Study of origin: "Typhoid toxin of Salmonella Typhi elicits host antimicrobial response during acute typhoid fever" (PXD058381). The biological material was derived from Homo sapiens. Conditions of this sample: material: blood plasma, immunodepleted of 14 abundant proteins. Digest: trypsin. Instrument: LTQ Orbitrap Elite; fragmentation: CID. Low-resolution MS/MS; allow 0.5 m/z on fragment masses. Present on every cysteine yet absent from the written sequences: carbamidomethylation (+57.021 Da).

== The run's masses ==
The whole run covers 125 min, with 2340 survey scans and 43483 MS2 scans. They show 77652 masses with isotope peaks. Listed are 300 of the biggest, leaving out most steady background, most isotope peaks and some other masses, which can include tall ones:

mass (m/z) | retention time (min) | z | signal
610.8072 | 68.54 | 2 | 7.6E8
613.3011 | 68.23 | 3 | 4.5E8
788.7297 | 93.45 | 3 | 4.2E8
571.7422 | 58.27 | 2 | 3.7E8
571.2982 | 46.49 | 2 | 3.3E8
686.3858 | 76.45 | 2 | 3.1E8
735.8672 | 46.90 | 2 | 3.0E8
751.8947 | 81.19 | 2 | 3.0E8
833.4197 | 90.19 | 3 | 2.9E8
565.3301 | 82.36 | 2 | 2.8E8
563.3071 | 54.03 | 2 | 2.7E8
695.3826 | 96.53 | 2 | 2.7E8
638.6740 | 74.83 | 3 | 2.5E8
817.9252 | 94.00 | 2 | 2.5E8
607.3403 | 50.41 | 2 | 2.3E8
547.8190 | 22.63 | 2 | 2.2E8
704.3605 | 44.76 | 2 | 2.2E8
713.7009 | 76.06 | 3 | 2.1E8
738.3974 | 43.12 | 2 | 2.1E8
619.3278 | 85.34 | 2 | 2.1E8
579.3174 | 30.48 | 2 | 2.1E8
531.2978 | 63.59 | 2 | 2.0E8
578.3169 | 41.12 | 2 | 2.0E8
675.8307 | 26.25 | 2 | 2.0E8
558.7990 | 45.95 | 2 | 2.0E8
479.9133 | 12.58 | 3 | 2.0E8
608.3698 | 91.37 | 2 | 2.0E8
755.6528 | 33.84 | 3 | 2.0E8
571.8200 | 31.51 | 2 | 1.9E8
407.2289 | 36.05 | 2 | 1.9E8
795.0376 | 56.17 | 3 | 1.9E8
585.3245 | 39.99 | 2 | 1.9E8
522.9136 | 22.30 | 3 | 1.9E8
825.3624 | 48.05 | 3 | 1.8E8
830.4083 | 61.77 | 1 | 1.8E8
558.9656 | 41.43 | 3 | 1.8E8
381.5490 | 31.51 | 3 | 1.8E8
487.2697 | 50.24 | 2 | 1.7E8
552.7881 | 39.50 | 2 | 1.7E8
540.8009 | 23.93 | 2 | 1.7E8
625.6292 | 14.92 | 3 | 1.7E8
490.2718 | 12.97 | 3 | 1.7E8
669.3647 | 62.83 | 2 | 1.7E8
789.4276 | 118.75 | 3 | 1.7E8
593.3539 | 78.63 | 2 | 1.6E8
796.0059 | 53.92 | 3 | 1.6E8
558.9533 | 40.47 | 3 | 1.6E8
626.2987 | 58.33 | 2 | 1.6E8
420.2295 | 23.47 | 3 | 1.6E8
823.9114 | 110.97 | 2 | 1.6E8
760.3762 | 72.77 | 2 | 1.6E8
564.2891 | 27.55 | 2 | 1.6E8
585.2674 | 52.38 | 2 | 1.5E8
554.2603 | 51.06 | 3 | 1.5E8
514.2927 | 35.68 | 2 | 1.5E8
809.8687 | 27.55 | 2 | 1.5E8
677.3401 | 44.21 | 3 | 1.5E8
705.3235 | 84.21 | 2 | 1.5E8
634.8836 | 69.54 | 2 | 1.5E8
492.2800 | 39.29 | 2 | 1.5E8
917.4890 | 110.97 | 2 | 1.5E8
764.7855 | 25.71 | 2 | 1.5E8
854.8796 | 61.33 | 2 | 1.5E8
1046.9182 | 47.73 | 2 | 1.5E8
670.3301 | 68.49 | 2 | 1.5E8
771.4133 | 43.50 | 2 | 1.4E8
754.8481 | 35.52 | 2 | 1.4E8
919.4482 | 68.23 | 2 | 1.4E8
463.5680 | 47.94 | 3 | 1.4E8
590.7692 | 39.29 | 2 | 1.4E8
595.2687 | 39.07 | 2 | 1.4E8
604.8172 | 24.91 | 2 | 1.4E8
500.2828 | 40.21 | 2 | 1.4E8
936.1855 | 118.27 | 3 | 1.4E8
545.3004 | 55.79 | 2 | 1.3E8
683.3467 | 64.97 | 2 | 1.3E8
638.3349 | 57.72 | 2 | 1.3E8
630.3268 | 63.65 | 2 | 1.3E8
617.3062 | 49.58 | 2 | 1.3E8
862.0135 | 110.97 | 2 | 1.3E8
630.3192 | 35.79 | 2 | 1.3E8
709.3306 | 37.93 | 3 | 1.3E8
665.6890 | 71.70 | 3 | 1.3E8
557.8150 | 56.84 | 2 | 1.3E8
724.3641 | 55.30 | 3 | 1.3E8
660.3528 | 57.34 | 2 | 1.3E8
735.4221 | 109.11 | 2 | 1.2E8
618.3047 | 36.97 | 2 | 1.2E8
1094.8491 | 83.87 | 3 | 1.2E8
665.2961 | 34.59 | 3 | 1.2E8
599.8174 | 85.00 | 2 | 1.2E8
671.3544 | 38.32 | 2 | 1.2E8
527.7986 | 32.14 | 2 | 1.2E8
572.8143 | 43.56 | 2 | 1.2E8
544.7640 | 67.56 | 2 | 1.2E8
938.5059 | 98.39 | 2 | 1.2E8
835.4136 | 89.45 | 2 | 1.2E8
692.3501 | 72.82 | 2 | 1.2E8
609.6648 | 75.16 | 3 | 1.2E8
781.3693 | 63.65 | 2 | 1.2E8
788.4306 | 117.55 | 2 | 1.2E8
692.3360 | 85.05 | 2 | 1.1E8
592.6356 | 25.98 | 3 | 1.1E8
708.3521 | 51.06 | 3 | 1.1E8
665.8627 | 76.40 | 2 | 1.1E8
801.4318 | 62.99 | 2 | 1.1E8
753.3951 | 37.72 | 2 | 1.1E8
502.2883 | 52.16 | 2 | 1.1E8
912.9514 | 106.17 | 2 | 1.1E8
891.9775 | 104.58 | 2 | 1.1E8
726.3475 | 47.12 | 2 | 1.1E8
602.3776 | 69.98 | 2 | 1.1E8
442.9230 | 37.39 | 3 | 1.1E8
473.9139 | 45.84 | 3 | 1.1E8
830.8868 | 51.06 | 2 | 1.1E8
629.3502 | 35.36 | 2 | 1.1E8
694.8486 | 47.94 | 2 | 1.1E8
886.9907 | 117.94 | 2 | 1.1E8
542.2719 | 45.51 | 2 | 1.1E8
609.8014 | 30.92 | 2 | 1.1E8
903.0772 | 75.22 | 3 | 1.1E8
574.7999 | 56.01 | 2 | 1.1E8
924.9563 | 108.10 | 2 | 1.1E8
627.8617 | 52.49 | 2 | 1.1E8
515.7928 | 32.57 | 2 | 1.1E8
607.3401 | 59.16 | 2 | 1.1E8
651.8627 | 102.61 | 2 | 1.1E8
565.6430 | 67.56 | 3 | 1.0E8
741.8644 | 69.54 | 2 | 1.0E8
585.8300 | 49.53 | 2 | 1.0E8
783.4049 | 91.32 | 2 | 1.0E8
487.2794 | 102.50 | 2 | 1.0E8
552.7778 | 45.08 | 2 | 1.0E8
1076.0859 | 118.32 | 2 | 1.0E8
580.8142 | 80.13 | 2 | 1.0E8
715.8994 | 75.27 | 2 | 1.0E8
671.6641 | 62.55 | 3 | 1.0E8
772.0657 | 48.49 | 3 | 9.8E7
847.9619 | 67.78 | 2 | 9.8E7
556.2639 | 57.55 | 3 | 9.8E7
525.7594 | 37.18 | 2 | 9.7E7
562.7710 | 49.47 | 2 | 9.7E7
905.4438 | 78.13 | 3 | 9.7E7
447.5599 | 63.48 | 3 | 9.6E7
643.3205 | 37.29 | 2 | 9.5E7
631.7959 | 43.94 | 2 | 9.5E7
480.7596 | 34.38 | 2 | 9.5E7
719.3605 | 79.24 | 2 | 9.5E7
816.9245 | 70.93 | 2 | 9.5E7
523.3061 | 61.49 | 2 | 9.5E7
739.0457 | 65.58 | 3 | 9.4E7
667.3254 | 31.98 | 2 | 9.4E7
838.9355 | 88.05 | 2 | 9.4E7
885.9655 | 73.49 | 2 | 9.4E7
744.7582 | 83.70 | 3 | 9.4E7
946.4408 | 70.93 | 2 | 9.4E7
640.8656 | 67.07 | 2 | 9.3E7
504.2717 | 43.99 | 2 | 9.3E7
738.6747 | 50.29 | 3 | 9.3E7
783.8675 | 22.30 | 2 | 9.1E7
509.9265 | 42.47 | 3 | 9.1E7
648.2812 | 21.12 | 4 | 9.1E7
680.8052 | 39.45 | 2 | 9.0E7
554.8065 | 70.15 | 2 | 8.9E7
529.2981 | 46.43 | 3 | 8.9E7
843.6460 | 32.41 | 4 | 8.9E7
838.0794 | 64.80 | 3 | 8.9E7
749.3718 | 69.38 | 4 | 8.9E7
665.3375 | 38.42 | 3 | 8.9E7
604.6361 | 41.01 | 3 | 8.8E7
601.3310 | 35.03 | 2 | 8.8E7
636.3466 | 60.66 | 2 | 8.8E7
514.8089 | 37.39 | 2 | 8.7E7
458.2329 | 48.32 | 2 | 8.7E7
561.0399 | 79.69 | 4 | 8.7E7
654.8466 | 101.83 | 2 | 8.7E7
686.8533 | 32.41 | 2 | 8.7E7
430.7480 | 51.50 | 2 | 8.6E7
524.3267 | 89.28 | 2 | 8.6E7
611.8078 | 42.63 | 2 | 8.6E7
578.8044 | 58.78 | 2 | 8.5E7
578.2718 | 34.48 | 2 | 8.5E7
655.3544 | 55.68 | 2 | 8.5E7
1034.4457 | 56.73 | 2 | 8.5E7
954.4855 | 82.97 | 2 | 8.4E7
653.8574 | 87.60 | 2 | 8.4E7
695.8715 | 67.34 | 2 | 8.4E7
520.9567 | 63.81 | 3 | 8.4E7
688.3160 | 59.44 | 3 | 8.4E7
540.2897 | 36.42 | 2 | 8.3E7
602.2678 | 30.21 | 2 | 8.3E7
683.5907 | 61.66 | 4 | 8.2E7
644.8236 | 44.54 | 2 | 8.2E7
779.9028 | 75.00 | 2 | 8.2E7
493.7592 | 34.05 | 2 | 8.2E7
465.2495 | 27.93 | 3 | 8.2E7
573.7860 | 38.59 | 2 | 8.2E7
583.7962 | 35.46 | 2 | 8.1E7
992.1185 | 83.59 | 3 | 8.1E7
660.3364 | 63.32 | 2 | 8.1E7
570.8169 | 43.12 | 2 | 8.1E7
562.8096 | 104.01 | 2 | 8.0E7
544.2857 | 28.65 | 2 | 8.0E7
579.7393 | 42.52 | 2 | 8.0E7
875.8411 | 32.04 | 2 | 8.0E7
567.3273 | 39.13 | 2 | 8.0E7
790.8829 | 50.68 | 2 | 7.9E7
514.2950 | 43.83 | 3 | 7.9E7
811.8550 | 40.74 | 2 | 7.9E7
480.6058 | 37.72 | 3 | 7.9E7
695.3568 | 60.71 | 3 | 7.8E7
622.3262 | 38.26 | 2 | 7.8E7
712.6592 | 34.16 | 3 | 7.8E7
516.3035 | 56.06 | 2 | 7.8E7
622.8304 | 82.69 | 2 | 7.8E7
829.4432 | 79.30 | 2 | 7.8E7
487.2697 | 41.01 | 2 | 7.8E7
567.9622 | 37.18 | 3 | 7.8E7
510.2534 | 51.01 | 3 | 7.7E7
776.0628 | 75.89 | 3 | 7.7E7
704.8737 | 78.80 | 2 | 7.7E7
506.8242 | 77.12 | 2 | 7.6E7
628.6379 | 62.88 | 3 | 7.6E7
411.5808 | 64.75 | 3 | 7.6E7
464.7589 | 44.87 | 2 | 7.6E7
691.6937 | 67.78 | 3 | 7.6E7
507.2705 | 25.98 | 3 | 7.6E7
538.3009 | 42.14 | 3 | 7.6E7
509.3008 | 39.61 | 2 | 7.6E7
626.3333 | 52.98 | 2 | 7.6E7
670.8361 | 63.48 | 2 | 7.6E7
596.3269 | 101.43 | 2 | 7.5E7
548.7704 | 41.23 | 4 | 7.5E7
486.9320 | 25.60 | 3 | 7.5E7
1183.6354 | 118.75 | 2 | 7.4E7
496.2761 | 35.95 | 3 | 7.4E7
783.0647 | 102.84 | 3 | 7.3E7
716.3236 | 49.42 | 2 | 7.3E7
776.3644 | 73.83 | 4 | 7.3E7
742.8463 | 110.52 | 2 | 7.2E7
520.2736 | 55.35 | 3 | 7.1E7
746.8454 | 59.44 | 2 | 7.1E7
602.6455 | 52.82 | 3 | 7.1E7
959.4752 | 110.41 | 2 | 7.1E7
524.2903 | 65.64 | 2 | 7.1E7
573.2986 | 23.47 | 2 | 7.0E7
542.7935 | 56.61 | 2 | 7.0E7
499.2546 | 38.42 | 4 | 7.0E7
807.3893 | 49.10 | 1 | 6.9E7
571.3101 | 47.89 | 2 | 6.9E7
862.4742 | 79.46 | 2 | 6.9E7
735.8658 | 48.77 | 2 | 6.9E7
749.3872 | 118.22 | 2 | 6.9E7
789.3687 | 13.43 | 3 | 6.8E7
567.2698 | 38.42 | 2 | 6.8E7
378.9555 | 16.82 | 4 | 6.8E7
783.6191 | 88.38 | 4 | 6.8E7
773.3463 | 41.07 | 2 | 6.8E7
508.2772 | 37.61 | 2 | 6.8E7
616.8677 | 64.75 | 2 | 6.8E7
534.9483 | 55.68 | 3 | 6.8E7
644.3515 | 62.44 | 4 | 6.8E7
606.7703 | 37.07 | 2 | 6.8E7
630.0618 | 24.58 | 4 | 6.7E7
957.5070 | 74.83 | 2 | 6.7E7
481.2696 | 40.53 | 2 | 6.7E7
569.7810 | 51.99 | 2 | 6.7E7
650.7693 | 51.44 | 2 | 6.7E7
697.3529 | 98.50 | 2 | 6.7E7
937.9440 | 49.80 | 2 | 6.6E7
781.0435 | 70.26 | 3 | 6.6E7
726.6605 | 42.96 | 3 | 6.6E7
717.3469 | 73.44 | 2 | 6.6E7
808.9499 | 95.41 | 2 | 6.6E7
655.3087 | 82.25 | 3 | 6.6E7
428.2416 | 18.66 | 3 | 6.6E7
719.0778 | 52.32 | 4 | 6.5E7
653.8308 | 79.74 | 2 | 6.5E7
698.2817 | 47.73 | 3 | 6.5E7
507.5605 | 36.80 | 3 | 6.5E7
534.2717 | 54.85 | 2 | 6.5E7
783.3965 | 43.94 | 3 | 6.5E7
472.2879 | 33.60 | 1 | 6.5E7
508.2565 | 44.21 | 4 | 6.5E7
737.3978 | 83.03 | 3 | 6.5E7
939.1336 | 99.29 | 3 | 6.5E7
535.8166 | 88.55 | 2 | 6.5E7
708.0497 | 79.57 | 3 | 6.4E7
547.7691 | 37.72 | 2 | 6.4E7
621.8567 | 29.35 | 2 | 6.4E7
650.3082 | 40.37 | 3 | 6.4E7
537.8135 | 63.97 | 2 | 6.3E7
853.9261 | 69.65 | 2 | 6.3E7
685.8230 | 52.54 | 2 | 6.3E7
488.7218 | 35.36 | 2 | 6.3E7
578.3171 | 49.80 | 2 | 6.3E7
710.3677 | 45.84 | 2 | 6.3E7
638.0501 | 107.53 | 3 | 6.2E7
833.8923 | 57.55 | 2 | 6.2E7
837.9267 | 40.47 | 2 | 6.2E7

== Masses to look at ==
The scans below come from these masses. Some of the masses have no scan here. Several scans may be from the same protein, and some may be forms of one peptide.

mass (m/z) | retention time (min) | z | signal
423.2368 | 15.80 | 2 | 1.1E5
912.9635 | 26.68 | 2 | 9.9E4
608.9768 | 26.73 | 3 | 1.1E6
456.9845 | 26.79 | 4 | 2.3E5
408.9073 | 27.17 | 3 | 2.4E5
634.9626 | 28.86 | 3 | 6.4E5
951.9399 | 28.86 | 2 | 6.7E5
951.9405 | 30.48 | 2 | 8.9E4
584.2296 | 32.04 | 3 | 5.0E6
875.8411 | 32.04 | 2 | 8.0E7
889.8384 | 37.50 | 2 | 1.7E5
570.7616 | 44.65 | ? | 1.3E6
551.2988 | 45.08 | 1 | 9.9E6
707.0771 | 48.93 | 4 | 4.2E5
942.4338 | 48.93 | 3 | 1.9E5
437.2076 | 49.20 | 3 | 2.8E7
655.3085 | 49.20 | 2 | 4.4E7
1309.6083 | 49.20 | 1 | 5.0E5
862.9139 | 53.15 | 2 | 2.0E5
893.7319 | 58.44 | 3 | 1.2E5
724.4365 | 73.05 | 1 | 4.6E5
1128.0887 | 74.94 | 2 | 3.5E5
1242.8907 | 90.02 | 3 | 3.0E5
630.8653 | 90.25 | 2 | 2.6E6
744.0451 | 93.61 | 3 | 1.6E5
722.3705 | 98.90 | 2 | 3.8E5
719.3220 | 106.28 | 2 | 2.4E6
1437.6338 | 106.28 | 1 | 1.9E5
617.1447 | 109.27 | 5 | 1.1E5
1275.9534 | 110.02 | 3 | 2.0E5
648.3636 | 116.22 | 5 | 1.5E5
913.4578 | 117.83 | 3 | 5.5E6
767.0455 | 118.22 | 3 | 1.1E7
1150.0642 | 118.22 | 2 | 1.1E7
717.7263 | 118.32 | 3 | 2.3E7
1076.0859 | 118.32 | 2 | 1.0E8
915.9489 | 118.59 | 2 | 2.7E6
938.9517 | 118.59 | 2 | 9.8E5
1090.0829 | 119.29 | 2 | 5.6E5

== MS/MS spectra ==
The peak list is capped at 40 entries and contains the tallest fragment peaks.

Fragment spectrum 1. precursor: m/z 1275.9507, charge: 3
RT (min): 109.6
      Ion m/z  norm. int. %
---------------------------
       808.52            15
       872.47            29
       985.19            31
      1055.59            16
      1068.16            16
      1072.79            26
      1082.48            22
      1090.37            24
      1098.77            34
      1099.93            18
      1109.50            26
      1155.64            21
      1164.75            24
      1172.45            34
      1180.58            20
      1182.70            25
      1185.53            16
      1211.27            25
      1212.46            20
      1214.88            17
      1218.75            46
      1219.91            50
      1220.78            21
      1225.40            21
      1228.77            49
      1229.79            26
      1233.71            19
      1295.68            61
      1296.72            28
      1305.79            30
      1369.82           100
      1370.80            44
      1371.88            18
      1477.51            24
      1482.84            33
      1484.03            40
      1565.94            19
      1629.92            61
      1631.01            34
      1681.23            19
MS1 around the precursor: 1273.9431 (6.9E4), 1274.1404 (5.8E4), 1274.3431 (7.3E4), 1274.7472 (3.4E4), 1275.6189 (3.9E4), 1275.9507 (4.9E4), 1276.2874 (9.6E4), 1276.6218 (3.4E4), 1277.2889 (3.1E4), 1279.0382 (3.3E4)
Peak labels: y8 (872.47); y11 (1185.53); y13 (1369.82); y14 (1482.84); y15 (1629.92); y27 2+ (1484.03); b9 (1109.50); b10 (1180.58); b11 (1295.68); b19 2+ (1098.77); b20 2+ (1172.45); b30 2+ (1681.23); y10-NH3 (1055.59); b17 2+ or b26 3+ (985.19); b11 isotope (1296.72); y13 isotope (1370.80); y15 isotope (1631.01)
Shortlist:
1. FATTFYQHLADSKN(deam)DNDNIFLSPLSISTAFAM(ox)TK - 35%
2. FATTFYQHLADSKNDN(deam)DNIFLSPLSISTAFAM(ox)TK - 35%
3. FATTFYQHLADSKNDNDN(deam)IFLSPLSISTAFAM(ox)TK - 15%
Source protein: Antithrombin-III (SERPINC1, P01008)

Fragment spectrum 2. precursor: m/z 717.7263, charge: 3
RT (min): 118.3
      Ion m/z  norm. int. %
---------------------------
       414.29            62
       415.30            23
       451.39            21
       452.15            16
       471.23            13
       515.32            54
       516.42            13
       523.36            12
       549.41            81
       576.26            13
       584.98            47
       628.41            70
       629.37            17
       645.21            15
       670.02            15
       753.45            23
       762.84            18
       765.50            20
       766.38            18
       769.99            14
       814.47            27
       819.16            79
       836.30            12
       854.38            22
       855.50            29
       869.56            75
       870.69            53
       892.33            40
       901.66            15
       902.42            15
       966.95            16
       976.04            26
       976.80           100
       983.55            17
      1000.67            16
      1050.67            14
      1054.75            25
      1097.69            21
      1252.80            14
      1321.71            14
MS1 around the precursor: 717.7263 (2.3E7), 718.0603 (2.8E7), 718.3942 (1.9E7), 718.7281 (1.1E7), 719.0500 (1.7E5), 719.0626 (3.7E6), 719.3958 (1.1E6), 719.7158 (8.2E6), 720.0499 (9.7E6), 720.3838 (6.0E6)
Peak labels: y4 (414.29); y5 (515.32); y6 (628.41); y7 (814.47); y8 (901.66); y8 2+ (451.39); y9 (1000.67); y10 (1097.69); y10 2+ (549.41); y11 2+ (584.98); y16 2+ (892.33); y18 2+ (976.04); b7 (765.50); b9 (983.55); b14 2+ (762.84); b15 2+ (819.16); b16 2+ (869.56); b14-H2O 2+ (753.45); y4 isotope (415.30); y5 isotope (516.42); y6 isotope (629.37)
Shortlist:
1. SLPAPWLSMAPVSWITPGLK - 99%
Source protein: Alpha-1B-glycoprotein (A1BG, P04217)

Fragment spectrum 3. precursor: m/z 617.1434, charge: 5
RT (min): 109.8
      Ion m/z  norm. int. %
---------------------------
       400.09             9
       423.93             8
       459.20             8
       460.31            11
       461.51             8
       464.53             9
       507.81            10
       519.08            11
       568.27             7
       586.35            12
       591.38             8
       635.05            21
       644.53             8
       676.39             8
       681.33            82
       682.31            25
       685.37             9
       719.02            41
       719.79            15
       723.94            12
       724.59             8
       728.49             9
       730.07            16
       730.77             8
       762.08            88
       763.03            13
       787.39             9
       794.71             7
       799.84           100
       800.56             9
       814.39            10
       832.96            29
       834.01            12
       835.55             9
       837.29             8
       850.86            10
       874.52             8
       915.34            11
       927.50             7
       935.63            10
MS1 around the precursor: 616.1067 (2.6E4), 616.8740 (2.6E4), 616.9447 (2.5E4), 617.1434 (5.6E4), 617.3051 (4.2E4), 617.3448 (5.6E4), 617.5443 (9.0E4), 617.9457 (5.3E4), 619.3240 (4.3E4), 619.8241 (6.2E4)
Peak labels: nothing assigned
Shortlist: no reliable match

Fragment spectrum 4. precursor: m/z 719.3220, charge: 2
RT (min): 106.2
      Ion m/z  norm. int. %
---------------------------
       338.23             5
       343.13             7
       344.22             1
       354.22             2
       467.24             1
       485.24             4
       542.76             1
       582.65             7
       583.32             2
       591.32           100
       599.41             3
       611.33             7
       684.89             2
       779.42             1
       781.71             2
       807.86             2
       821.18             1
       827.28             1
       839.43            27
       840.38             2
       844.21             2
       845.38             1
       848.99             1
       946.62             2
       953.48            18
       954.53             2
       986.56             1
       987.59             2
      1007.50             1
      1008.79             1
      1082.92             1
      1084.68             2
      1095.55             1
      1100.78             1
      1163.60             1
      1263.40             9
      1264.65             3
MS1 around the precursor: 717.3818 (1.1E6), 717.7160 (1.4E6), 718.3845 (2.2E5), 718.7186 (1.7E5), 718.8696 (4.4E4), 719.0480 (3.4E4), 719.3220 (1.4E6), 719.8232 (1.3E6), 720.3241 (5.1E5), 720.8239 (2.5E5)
Peak labels: y2 (338.23); y4 (611.33); y6 (839.43); y7 (953.48); y8 (1084.68); y9 2+ (591.32); b3 (354.22); b4 (485.24); b5 (599.41); b10 (1263.40); b4-H2O (467.24); y6 isotope (840.38); y7 isotope (954.53)
Shortlist:
1. (fo)-DIPMNPMCIYR - 85%
Source protein: Antithrombin-III (SERPINC1, P01008)

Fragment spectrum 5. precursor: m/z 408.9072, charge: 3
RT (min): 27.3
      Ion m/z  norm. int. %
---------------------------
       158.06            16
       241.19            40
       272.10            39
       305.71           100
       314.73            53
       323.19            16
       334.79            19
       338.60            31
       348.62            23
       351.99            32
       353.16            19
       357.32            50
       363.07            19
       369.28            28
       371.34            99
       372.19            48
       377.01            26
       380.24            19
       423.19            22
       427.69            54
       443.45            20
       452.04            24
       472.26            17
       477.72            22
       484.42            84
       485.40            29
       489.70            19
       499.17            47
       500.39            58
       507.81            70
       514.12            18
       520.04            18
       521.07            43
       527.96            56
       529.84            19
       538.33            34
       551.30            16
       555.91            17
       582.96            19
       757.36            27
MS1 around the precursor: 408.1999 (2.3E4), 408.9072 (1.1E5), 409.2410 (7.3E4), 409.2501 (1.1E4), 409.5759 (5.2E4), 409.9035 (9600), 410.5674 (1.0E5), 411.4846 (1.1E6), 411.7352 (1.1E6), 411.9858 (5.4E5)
Peak labels: y2 (272.10); y4 (484.42); y9 2+ (521.07); b4 (499.17); b5 2+ (314.73); b8 2+ (477.72); y3 or b3 (371.34); b7 2+ or y7 2+ (427.69); y4 isotope (485.40)
Shortlist:
1. (fo)-RGEKELLVPR - 60%
2. RGEK(fo)ELLVPR - 5%
Source protein: Alpha-1B-glycoprotein (A1BG, P04217), if the peptide is right

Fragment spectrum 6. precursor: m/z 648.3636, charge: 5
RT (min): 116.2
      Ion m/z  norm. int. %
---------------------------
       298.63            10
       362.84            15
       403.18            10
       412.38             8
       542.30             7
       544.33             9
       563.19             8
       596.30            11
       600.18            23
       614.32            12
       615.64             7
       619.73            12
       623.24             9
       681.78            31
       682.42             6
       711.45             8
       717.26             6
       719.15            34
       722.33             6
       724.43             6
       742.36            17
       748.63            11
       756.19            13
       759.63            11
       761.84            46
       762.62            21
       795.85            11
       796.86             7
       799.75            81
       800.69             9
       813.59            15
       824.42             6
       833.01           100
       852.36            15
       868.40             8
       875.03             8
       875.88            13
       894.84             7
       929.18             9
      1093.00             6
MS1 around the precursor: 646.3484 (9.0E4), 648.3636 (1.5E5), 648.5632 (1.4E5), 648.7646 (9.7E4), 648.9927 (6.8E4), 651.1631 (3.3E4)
Peak labels: nothing assigned
Shortlist: none found

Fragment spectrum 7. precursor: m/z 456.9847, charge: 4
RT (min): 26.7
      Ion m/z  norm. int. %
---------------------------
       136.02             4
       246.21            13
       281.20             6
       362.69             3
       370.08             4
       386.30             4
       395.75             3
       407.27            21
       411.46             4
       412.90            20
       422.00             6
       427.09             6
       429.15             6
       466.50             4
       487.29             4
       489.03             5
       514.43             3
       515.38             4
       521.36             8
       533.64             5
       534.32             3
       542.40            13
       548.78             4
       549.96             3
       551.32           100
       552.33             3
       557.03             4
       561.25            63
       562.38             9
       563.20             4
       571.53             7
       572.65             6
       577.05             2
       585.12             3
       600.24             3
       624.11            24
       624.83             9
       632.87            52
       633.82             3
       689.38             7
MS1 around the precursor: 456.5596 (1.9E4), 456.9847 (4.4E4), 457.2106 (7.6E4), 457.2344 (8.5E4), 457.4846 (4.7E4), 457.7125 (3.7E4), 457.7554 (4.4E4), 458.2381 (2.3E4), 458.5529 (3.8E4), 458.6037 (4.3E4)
Peak labels: y2 (246.21); y5 (561.25); b10 2+ (551.32); b11 2+ (632.87); b12 2+ (689.38); b10-H2O 2+ (542.40); imm. Y (136.02); y5 isotope (562.38)
Shortlist:
1. KCTKPDLSNGYISDVK - 90%
Source protein: Coagulation factor XIII B chain (F13B, P05160)

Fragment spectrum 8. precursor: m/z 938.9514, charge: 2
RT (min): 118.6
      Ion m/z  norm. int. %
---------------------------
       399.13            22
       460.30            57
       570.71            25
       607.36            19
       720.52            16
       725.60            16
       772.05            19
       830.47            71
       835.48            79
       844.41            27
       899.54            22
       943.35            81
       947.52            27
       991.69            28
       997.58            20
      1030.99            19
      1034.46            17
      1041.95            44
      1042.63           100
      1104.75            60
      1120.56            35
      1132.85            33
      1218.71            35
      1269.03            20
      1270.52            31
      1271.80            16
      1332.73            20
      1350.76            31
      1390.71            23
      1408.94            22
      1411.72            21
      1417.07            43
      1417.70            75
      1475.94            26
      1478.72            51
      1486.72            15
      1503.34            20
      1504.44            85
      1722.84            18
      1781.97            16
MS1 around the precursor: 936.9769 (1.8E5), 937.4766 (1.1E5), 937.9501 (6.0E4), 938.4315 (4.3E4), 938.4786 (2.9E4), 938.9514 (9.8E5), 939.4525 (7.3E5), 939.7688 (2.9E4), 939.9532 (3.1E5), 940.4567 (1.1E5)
Peak labels: y4 (460.30); y5 (607.36); y6 (720.52); y7 (835.48); y10 (1104.75); y12 (1350.76); y13 (1478.72); b3 (399.13); b7 (830.47); b8 (943.35); b9 (1042.63); b11 (1270.52); b12 (1417.70); y12-H2O (1332.73); b13-H2O (1486.72)
Shortlist:
1. (fo)-EQLQDMGLVDLFSPEK - 90%
Source protein: Antithrombin-III (SERPINC1, P01008)

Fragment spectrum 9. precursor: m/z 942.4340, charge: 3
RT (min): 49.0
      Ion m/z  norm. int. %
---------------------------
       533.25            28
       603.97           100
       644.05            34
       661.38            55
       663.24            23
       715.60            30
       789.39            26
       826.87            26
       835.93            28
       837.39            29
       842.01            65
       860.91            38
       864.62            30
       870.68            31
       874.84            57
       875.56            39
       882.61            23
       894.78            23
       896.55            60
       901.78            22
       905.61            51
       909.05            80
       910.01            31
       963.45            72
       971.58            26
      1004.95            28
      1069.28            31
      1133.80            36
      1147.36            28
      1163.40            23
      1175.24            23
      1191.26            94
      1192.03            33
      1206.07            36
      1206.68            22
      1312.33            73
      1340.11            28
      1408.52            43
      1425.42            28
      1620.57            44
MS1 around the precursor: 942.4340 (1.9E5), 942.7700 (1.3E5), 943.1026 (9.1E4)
Peak labels: y5 (661.38); y6 (789.39); y8 (963.45); y10 (1206.68); y12 (1408.52); y15 2+ (905.61); y17 2+ (1004.95); y18 2+ (1069.28); y19 2+ (1133.80); y20 2+ (1191.26); y21 3+ (837.39); y23 2+ (1312.33); y24 3+ (909.05); b24 2+ (1340.11); y10 2+ or y15 3+ (603.97)
Shortlist:
1. TTGGKDEEVVQCLSDGWSSQPTCRK - 99%
Source protein: Coagulation factor XIII B chain (F13B, P05160)

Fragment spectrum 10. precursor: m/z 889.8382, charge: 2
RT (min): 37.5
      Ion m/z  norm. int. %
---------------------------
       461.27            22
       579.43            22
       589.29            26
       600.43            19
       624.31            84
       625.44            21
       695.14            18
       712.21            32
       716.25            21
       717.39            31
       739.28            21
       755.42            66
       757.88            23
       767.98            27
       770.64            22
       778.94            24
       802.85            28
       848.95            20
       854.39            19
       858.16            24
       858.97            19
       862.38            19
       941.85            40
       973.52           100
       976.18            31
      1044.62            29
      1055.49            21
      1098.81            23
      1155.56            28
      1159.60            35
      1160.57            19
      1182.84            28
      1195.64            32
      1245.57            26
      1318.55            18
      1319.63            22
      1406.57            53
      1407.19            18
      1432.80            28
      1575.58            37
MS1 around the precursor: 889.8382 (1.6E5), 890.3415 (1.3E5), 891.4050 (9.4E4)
Peak labels: y4 (461.27); y5 (624.31); y6 (755.42); y8 (973.52); y9 (1044.62); y10 (1159.60); y11 (1319.63); y12 (1406.57); y15 2+ (854.39); b11 (1155.56); b12 (1318.55); b14 (1575.58); b7-H2O (717.39); y5 isotope (625.44); y10 isotope (1160.57)
Shortlist:
1. ADGESCS(fo)ASMMYQEGK - 90%
Source protein: Antithrombin-III (SERPINC1, P01008)

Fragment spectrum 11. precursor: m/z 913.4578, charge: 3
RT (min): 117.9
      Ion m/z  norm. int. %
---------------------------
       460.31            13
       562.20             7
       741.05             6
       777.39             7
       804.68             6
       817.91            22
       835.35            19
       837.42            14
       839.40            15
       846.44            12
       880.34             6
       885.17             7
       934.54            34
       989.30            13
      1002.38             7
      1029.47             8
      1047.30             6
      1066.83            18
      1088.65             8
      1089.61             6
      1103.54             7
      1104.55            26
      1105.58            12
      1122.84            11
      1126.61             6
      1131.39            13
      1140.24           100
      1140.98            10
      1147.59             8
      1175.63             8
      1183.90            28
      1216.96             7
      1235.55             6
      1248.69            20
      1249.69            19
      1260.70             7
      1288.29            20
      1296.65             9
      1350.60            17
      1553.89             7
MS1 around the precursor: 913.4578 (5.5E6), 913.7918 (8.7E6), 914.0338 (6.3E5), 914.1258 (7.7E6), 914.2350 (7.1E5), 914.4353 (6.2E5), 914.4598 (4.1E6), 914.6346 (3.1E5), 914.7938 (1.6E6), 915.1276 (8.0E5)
Relative to scan 8, this peptide measures about 861.46 Da heavier. Shared peaks include scan 8's y4, y7, y10 and y12. Moved by the same mass: that scan's b3 to 1260.70 (b11 here).
Peak labels: y4 (460.31); y7 (835.35); y8 (934.54); y10 (1104.55); y11 (1235.55); y12 (1350.60); y17 2+ (989.30); y22 2+ (1248.69); b5 (562.20); b10 (1147.59); b11 (1260.70); b14 2+ (817.91); b15 2+ (846.44); b19 2+ (1066.83); b20 2+ (1140.24); b21 2+ (1183.90); b23 2+ (1296.65); y9-H2O (1029.47); b9-NH3 (1002.38); b15-H2O 2+ (837.42); y10 isotope (1105.58)
Shortlist:
1. IEDGFSLKEQLQDMGLVDLFSPEK - 99%
Source protein: Antithrombin-III (SERPINC1, P01008)

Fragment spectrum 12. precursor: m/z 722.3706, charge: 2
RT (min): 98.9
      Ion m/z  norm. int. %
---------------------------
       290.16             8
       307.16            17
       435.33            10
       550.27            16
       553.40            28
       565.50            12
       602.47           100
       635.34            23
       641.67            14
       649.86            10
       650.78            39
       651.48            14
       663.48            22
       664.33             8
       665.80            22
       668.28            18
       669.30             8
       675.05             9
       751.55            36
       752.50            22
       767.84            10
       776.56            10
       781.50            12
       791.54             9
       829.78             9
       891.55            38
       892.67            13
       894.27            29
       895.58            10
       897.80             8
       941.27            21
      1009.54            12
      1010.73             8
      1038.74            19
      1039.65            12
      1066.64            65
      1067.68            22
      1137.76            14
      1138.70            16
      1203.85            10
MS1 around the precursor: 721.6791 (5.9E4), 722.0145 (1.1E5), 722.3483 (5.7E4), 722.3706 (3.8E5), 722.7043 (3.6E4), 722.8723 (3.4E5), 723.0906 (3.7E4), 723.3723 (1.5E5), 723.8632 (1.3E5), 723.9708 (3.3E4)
Peak labels: y2 (307.16); y4 (553.40); y5 (668.28); y6 (781.50); y8 (1009.54); y9 (1066.64); y10 (1203.85); y10 2+ (602.47); b4 (435.33); b5 (550.27); b6 (663.48); b7 (776.56); b8 (891.55); b9 (1038.74); b10 (1137.76); y2-NH3 (290.16); b6 isotope (664.33); y5 isotope (669.30); b8 isotope (892.67); y8 isotope (1010.73); b9 isotope (1039.65); y9 isotope (1067.68)
Shortlist:
1. (fo)-VLHGDLIDFVCK - 85%
Source protein: Coagulation factor XIII B chain (F13B, P05160)

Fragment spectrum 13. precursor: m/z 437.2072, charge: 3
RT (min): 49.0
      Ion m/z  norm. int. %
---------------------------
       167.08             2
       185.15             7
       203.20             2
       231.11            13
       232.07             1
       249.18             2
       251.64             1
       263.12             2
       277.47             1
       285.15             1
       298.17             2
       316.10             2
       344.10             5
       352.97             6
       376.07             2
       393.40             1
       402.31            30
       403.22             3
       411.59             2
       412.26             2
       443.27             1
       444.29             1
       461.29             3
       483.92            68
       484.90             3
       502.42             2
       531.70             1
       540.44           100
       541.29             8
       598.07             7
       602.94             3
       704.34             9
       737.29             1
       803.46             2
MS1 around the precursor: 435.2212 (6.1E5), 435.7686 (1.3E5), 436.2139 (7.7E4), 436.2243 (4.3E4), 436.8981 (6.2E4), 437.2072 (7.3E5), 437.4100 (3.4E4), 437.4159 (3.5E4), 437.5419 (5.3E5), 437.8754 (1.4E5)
Peak labels: y6 (704.34); y6 2+ (352.97); y7 (803.46); y7 2+ (402.31); y8 2+ (483.92); y9 2+ (540.44); y10 2+ (598.07); b2 (231.11); b3 (344.10)
Shortlist:
1. DDLYVSDAFHK - 99%
Source protein: Antithrombin-III (SERPINC1, P01008)

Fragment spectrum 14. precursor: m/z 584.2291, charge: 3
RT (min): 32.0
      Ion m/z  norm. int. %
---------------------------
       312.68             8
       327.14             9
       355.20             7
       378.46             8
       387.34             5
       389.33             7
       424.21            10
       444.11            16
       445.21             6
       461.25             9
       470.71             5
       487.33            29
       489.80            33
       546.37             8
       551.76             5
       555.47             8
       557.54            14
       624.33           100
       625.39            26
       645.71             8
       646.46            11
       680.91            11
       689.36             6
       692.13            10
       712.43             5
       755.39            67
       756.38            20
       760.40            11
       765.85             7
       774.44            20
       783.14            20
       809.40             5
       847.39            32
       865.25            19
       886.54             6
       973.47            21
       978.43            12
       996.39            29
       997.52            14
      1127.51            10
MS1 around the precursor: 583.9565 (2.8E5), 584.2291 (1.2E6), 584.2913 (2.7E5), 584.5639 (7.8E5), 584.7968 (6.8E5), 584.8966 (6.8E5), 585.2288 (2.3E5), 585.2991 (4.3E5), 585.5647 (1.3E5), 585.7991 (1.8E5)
Against scan 10, the neutral mass is about 28.00 Da lighter. Recurring here: scan 10's y4, y5, y6 and y8. Shifted by that mass: scan 10's b11 to 1127.51.
Peak labels: y4 (461.25); y5 (624.33); y5 2+ (312.68); y6 (755.39); y6 2+ (378.46); y7 (886.54); y8 (973.47); y8 2+ (487.33); y11 2+ (646.46); y14 2+ (783.14); b9 (865.25); b10 (996.39); b11 (1127.51); b12 2+ (645.71); b14 2+ (774.44); y12-H2O 2+ (680.91); b4-H2O (355.20); b7-H2O (689.36); b9-H2O (847.39); b9-H2O 2+ (424.21); b10-H2O 2+ (489.80); b11-H2O 2+ (555.47); y5 isotope (625.39); y6 isotope (756.38); b10 isotope (997.52)
Shortlist:
1. ADGESCSASMMYQEGK - 99%
Source protein: Antithrombin-III (SERPINC1, P01008)

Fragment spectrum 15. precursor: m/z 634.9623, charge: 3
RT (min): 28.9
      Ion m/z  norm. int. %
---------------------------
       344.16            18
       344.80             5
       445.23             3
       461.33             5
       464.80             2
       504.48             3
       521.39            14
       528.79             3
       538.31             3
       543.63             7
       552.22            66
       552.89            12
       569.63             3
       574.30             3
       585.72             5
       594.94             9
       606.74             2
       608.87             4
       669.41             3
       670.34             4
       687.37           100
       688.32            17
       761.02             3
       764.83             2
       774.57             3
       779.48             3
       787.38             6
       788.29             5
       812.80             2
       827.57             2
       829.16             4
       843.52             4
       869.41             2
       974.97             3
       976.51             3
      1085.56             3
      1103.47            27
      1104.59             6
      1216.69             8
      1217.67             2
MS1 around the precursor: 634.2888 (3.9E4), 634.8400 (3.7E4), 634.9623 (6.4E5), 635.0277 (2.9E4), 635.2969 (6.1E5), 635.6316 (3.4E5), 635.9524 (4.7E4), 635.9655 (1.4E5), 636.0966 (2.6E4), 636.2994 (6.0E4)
Peak labels: y4 (461.33); y6 (687.37); y6 2+ (344.16); y8 2+ (464.80); y9 2+ (528.79); y14 2+ (787.38); b4 (445.23); b5 (574.30); b10 (1103.47); b10 2+ (552.22); b11 (1216.69); b11 2+ (608.87); y6-H2O (669.41); y6-NH3 (670.34); b10-H2O (1085.56); y6 isotope (688.32); b10 isotope (1104.59); b11 isotope (1217.67)
Shortlist:
1. (fo)-ATEDEGSEQKIPEATNR - 85%
Source protein: Antithrombin-III (SERPINC1, P01008)

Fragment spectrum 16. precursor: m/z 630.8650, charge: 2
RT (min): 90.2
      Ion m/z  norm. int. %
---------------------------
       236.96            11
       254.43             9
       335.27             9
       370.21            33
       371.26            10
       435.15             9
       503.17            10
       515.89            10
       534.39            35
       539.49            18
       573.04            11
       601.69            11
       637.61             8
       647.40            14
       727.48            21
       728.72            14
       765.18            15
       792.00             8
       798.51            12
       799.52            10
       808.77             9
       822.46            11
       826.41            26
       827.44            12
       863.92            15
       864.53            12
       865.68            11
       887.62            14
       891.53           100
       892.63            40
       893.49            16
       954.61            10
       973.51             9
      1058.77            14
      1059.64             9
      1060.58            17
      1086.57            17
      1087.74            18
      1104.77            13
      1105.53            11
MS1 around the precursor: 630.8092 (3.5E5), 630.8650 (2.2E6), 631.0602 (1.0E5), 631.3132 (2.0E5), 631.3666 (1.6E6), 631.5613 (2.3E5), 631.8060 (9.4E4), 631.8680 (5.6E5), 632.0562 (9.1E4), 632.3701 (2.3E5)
Peak labels: y3 (435.15); y4 (534.39); y5 (647.40); y7 (891.53); b3 (370.21); b6 (727.48); b7 (826.41); b8 (973.51); b9 (1086.57); b3 isotope (371.26); b7 isotope (827.44); y7 isotope (892.63)
Shortlist:
1. (fo)-ANRPFLVFIR - 80%
Source protein: Antithrombin-III (SERPINC1, P01008), if the peptide is right

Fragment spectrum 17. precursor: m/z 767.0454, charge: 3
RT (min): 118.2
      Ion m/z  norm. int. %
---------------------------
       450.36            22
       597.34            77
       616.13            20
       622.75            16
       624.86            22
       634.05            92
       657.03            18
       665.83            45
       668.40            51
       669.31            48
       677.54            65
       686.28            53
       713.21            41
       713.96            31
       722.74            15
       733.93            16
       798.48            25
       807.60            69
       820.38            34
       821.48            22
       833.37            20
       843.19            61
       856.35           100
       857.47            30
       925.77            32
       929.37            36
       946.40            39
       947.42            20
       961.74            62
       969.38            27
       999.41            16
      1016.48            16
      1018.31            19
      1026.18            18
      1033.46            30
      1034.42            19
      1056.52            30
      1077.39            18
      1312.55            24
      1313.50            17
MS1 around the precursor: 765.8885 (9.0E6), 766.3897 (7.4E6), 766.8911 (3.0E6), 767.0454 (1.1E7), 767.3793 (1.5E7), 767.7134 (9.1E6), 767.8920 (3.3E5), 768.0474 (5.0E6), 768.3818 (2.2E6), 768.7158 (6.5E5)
Peak labels: y4 (450.36); y5 (597.34); y6 (668.40); y8 (856.35); y10 (1056.52); y12 2+ (634.05); y13 2+ (677.54); y14 2+ (733.93); y15 2+ (807.60); b6 (686.28); b7 (833.37); b8 (946.40); b9 (1033.46); b11 2+ (622.75); b12 2+ (665.83); b13 2+ (722.74); b17 2+ (925.77); b20 2+ (1077.39); y12-H2O 2+ (624.86); y15-H2O 2+ (798.48); b8-NH3 (929.37); b9-NH3 (1016.48); b12-H2O (1312.55); b12-H2O 2+ (657.03); b16-H2O 2+ (843.19); y8 isotope (857.47); b8 isotope (947.42); b9 isotope (1034.42); b12-H2O isotope (1313.50)
Shortlist:
1. NDNDNIFLSPLSISTAFAMTK - 99%
Source protein: Antithrombin-III (SERPINC1, P01008)

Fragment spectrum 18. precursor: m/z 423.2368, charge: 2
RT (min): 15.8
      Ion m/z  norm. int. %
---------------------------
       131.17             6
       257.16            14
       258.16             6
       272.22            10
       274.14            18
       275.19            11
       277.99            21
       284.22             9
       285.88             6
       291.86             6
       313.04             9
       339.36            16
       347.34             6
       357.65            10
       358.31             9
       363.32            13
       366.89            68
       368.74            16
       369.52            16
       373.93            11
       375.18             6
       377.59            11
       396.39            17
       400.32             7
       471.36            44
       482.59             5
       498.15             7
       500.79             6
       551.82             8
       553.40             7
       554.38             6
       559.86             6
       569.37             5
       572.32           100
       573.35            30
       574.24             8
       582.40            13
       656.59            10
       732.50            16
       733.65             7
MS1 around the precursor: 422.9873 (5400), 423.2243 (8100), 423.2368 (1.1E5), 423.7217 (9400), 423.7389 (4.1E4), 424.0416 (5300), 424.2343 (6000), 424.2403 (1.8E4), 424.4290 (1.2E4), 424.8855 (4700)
Peak labels: y2 (272.22); y3 (400.32); y4 (471.36); y5 (572.32); y6 (732.50); y6 2+ (366.89); b2 (274.14); b3 (375.18); b2-NH3 (257.16); a3 (347.34); y5 isotope (573.35); y6 isotope (733.65)
Shortlist:
1. ICTAKPR - 99%
Source protein: Antithrombin-III (SERPINC1, P01008)

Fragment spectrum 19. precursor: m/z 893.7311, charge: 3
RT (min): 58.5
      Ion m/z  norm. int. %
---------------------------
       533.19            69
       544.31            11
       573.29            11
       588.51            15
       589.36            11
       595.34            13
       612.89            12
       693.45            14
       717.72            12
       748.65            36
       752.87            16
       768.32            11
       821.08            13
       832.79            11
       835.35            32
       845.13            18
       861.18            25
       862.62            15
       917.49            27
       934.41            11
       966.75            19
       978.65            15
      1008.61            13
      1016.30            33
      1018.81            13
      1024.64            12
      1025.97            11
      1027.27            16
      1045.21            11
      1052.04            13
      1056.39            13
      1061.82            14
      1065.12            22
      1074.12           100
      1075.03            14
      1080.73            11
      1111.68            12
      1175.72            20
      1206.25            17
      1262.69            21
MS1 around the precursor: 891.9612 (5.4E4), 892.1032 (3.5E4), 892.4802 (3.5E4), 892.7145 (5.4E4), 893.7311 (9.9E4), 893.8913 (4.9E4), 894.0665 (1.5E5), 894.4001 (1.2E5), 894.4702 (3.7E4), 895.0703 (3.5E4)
Peak labels: y4 (533.19); y6 (748.65); y7 (835.35); y10 (1175.72); y10 2+ (588.51); y11 (1262.69); y13 2+ (768.32); y14 2+ (832.79); b9 (917.49); b10 (1016.30); b14 2+ (752.87); b18 2+ (966.75); b20 2+ (1074.12); b20-H2O 2+ (1065.12)
Shortlist:
1. TTGGKDEEVVQCLSD(-h2o)GWSSQPTCR - 35%
Source protein: Coagulation factor XIII B chain (F13B, P05160), if the peptide is right

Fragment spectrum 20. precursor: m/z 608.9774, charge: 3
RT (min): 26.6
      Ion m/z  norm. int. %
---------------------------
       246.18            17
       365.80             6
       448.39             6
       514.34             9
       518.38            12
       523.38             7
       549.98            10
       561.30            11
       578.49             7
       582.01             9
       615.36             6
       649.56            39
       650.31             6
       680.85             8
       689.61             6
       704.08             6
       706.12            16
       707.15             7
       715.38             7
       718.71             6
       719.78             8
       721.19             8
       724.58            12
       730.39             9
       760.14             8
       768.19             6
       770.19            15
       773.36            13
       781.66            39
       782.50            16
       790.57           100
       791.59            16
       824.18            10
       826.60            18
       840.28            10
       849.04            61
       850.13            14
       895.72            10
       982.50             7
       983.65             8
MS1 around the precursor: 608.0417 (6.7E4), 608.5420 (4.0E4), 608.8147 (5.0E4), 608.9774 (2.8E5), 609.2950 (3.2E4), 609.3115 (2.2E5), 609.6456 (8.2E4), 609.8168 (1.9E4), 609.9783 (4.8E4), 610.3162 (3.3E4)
The same neutral mass as scan 7, at another charge and at about the same time. Shared peaks include that scan's b12 2+, y2 and y5.
Peak labels: y2 (246.18); y5 (561.30); y6 (724.58); y7 (781.66); y8 (895.72); y9 (982.50); y13 2+ (718.71); y15 2+ (849.04); b4 (518.38); b5 (615.36); b6 (730.39); b6 2+ (365.80); b12 2+ (689.61); b14 2+ (790.57); y14-H2O 2+ (760.14); b7-NH3 (826.60); b15 2+ or y15-H2O 2+ (840.28); y7 isotope (782.50)
Shortlist:
1. KCTKPDLSNGYISDVK - 99%
Source protein: Coagulation factor XIII B chain (F13B, P05160)

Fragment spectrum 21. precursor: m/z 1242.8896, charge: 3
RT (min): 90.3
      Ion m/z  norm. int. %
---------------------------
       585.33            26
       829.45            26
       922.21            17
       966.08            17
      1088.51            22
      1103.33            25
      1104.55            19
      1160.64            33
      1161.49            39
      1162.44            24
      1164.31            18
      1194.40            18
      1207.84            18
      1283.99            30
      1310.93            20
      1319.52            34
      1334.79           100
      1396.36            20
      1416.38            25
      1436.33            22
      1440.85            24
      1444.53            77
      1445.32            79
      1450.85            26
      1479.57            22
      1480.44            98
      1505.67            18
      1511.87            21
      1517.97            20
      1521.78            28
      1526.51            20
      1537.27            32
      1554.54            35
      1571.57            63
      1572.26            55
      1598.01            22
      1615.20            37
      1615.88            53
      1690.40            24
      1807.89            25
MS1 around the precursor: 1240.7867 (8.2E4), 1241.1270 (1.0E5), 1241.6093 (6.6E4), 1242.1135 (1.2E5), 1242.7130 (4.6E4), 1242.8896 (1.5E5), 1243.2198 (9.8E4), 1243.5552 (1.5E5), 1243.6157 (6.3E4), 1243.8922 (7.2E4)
Peak labels: y5 (585.33); y11 (1319.52); y13 (1521.78); y22 2+ (1283.99); y23 2+ (1334.79); y24 2+ (1416.38); y25 2+ (1444.53); y26 2+ (1480.44); y29 2+ (1690.40); b10 (1160.64); b19 2+ (1103.33); b27 2+ (1571.57); b28 2+ (1615.20)
Shortlist:
1. LSFFCLAGYTTESGRQEEQ(deam)TTCTTEGWSPEPR - 35%
2. LSFFCLAGYTTESGRQ(deam)EEQTTCTTEGWSPEPR - 35%
Source protein: Coagulation factor XIII B chain (F13B, P05160), if the peptide is right

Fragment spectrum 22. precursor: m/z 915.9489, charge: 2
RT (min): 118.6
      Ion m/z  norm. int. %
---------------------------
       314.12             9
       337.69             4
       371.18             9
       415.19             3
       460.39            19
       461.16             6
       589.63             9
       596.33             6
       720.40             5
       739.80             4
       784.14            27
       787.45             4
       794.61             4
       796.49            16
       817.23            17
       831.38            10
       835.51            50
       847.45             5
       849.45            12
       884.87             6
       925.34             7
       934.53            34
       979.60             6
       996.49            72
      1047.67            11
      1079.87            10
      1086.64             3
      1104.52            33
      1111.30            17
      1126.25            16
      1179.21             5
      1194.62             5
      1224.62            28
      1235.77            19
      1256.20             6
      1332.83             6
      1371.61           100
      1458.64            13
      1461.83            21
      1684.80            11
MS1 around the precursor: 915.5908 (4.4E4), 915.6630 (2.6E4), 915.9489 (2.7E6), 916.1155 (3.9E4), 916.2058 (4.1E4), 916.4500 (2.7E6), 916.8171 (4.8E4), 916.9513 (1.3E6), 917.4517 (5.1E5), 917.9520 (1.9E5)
Against scan 8, this peptide measures about 46.01 Da lighter. The peaks in common include that scan's y4, y6, y7 and y10. Shifted by that mass: that scan's b7 to 784.14, b9 to 996.49, b11 to 1224.62, b12 to 1371.61.
Peak labels: y4 (460.39); y6 (720.40); y7 (835.51); y8 (934.53); y9 (1047.67); y10 (1104.52); y11 (1235.77); y12 (1332.83); y14 2+ (787.45); b3 (371.18); b5 (596.33); b7 (784.14); b9 (996.49); b10 (1111.30); b11 (1224.62); b12 (1371.61); b13 (1458.64); b15 (1684.80); y10-H2O (1086.64); b9-NH3 (979.60)
Shortlist:
1. EQLQD(-h2o)MGLVDLFSPEK - 70%
2. E(-h2o)QLQDMGLVDLFSPEK - 15%
Source protein: Antithrombin-III (SERPINC1, P01008)

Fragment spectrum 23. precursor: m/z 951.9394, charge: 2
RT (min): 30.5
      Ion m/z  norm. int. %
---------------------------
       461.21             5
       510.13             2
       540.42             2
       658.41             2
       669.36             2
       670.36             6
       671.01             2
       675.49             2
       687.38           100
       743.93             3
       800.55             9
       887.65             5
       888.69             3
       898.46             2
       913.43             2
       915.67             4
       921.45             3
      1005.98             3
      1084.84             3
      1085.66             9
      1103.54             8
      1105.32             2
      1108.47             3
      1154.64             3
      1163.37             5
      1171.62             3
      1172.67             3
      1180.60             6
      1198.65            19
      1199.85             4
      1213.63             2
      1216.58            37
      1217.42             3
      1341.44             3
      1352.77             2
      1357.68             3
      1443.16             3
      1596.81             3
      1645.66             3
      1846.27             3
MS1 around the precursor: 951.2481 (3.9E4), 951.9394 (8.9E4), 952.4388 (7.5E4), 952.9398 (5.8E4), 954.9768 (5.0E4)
Peak labels: y4 (461.21); y6 (687.38); y7 (800.55); y10 (1213.63); y12 (1357.68); y13 2+ (743.93); b10 (1103.54); b11 (1216.58); y6-H2O (669.36); b10-H2O (1085.66); b11-H2O (1198.65); b15-H2O (1596.81); b11-H2O isotope (1199.85); b11 isotope (1217.42)
Shortlist:
1. ATEDEGSEQK(fo)IPEATNR - 40%
Source protein: Antithrombin-III (SERPINC1, P01008), if the peptide is right

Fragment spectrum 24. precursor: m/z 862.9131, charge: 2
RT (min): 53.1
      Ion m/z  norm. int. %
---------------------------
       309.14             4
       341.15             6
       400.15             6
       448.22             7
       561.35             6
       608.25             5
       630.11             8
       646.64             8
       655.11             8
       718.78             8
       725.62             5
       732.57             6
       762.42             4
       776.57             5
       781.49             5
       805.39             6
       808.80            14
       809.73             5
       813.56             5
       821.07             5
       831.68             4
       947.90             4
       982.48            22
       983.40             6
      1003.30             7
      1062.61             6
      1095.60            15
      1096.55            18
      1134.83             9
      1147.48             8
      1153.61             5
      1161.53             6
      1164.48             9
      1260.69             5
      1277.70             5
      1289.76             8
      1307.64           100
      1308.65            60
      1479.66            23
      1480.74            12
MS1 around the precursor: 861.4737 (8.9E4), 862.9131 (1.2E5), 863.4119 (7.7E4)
Relative to scan 20, this peptide measures about 100.10 Da lighter. The peaks in common include that scan's y5, y7, y9 and y13 2+. Shifted by that mass: scan 20's b6 to 630.11 (b5 here).
Peak labels: y4 (448.22); y5 (561.35); y7 (781.49); y9 (982.48); y10 (1095.60); y12 (1307.64); y13 2+ (718.78); b5 (630.11); b10 (1164.48); b11 (1277.70); b13 (1479.66); y12-H2O (1289.76); b3-H2O (400.15); b10-NH3 (1147.48); b11-NH3 (1260.69); y12 isotope (1308.65); b13 isotope (1480.74)
Shortlist:
1. (fo)-CTKPDLSNGYISDVK - 70%
2. CTK(fo)PDLSNGYISDVK - 15%
Source protein: Coagulation factor XIII B chain (F13B, P05160)

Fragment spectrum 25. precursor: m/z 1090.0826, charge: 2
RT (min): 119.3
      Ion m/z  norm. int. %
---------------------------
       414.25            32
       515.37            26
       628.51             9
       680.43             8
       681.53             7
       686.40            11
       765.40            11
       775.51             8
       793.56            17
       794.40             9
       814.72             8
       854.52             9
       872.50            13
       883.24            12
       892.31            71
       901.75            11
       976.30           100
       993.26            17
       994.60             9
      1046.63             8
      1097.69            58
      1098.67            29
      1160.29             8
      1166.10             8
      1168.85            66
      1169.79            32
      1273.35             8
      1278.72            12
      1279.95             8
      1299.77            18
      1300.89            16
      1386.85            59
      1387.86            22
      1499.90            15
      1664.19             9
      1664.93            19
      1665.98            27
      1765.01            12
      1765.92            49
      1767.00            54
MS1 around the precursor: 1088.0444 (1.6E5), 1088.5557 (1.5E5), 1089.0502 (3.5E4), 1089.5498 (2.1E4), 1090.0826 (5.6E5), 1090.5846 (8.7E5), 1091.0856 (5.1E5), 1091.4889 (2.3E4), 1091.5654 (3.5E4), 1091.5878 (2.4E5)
Compared with scan 2, the neutral mass is about 27.99 Da heavier. Shared peaks include scan 2's y4, y5, y6, y7, y8, y10, y16 2+ and y18 2+. Moved by the same mass: that scan's b7 to 793.56.
Peak labels: y4 (414.25); y5 (515.37); y6 (628.51); y7 (814.72); y8 (901.75); y10 (1097.69); y11 (1168.85); y12 (1299.77); y13 (1386.85); y14 (1499.90); y16 2+ (892.31); y18 2+ (976.30); b6 (680.43); b7 (793.56); b12 (1278.72); b15 (1664.93); b16 (1765.92); y16-H2O (1765.01); y16-H2O 2+ (883.24); b7-H2O (775.51); a7 (765.40); b7 isotope (794.40); y10 isotope (1098.67); y11 isotope (1169.79); y12 isotope (1300.89); y13 isotope (1387.86); b16 isotope (1767.00)
Shortlist:
1. (fo)-SLPAPWLSMAPVSWITPGLK - 70%
2. S(fo)LPAPWLSMAPVSWITPGLK - 10%
Source protein: Alpha-1B-glycoprotein (A1BG, P04217), if the peptide is right

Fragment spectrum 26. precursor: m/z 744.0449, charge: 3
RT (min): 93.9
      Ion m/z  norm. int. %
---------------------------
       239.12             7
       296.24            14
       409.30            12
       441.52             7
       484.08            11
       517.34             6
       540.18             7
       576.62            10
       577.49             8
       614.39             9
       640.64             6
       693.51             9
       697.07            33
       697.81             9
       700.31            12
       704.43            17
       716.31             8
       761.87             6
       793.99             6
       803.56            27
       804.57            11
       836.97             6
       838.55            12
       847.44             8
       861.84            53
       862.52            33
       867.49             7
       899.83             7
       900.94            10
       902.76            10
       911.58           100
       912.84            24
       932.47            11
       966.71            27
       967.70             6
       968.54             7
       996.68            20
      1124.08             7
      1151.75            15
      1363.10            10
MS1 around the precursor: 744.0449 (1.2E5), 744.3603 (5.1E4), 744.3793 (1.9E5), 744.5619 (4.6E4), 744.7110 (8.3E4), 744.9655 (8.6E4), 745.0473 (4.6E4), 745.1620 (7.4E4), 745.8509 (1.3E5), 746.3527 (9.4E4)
Against scan 13, this peptide measures about 920.51 Da heavier. Shared peaks include scan 13's y6, y7 and y8 2+. Shifted by that mass: that scan's b2 to 1151.75 (b11 here).
Peak labels: y6 (704.43); y7 (803.56); y8 (966.71); y8 2+ (484.08); y13 2+ (761.87); y15 2+ (861.84); y16 2+ (911.58); y18 2+ (996.68); y19 3+ (697.07); b2 (239.12); b3 (296.24); b4 (409.30); b11 (1151.75); b11 2+ (576.62); b17 2+ (900.94); y16-H2O 2+ (902.76); y7 isotope (804.57); y8 isotope (967.70)
Shortlist:
1. (fo)-LPGIVAEGRDDLYVSDAFHK - 80%
Source protein: Antithrombin-III (SERPINC1, P01008), if the peptide is right

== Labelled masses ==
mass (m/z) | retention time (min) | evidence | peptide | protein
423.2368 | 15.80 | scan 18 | ICTAKPR | SERPINC1
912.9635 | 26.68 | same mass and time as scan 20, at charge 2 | KCTKPDLSNGYISDVK | F13B
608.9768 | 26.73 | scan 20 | KCTKPDLSNGYISDVK | F13B
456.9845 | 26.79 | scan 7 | KCTKPDLSNGYISDVK | F13B
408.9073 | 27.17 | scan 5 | (fo)-RGEKELLVPR (uncertain) | A1BG, if the peptide is right
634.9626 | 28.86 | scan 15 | (fo)-ATEDEGSEQKIPEATNR | SERPINC1
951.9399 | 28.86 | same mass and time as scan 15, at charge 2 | (fo)-ATEDEGSEQKIPEATNR | SERPINC1
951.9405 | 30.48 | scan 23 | ATEDEGSEQK(fo)IPEATNR (only a guess) | SERPINC1, if the peptide is right
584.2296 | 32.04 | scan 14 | ADGESCSASMMYQEGK | SERPINC1
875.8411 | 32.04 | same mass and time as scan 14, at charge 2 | ADGESCSASMMYQEGK | SERPINC1
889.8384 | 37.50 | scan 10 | ADGESCS(fo)ASMMYQEGK | SERPINC1
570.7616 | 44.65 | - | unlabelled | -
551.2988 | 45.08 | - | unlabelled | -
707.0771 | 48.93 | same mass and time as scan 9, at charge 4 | TTGGKDEEVVQCLSDGWSSQPTCRK | F13B
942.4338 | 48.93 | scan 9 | TTGGKDEEVVQCLSDGWSSQPTCRK | F13B
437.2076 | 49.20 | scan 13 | DDLYVSDAFHK | SERPINC1
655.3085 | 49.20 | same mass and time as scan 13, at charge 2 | DDLYVSDAFHK | SERPINC1
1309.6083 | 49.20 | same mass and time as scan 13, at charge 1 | DDLYVSDAFHK | SERPINC1
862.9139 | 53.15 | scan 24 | (fo)-CTKPDLSNGYISDVK (site uncertain) | F13B
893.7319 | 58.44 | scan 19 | TTGGKDEEVVQCLSD(-h2o)GWSSQPTCR (only a guess) | F13B, if the peptide is right
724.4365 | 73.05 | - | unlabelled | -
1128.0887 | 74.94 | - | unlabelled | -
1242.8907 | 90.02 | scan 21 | LSFFCLAGYTTESGRQEEQ(deam)TTCTTEGWSPEPR (only a guess) | F13B, if the peptide is right
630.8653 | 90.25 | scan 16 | (fo)-ANRPFLVFIR (uncertain) | SERPINC1, if the peptide is right
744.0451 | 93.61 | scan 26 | (fo)-LPGIVAEGRDDLYVSDAFHK (uncertain) | SERPINC1, if the peptide is right
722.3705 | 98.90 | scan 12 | (fo)-VLHGDLIDFVCK | F13B
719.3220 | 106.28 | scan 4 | (fo)-DIPMNPMCIYR | SERPINC1
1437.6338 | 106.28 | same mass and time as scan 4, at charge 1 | (fo)-DIPMNPMCIYR | SERPINC1
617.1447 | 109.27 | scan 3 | unlabelled | -
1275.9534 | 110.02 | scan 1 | FATTFYQHLADSKN(deam)DNDNIFLSPLSISTAFAM(ox)TK (site uncertain) | SERPINC1
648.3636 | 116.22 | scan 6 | unlabelled | -
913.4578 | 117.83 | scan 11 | IEDGFSLKEQLQDMGLVDLFSPEK | SERPINC1
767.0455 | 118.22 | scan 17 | NDNDNIFLSPLSISTAFAMTK | SERPINC1
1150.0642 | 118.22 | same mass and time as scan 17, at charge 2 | NDNDNIFLSPLSISTAFAMTK | SERPINC1
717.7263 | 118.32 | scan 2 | SLPAPWLSMAPVSWITPGLK | A1BG
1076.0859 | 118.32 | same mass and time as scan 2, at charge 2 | SLPAPWLSMAPVSWITPGLK | A1BG
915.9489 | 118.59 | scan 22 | EQLQD(-h2o)MGLVDLFSPEK (site uncertain) | SERPINC1
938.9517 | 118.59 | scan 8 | (fo)-EQLQDMGLVDLFSPEK | SERPINC1
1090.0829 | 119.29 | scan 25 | (fo)-SLPAPWLSMAPVSWITPGLK (uncertain) | A1BG, if the peptide is right

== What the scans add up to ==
- Scans 1, 4, 8, 10, 11, 13, 14, 15, 17, 18 and 22: 9 peptides of Antithrombin-III (SERPINC1, P01008). These scans cover residues 39-56, 62-78, 90-123, 274-289, 357-380 and 392-402 of its 464 residues. Scans 16, 23 and 26 may belong here too.
- Scans 7, 9, 12, 20 and 24: 4 peptides of Coagulation factor XIII B chain (F13B, P05160). These scans cover residues 90-105, 124-148 and 476-487 of its 661 residues. Scans 19 and 21 may belong here too.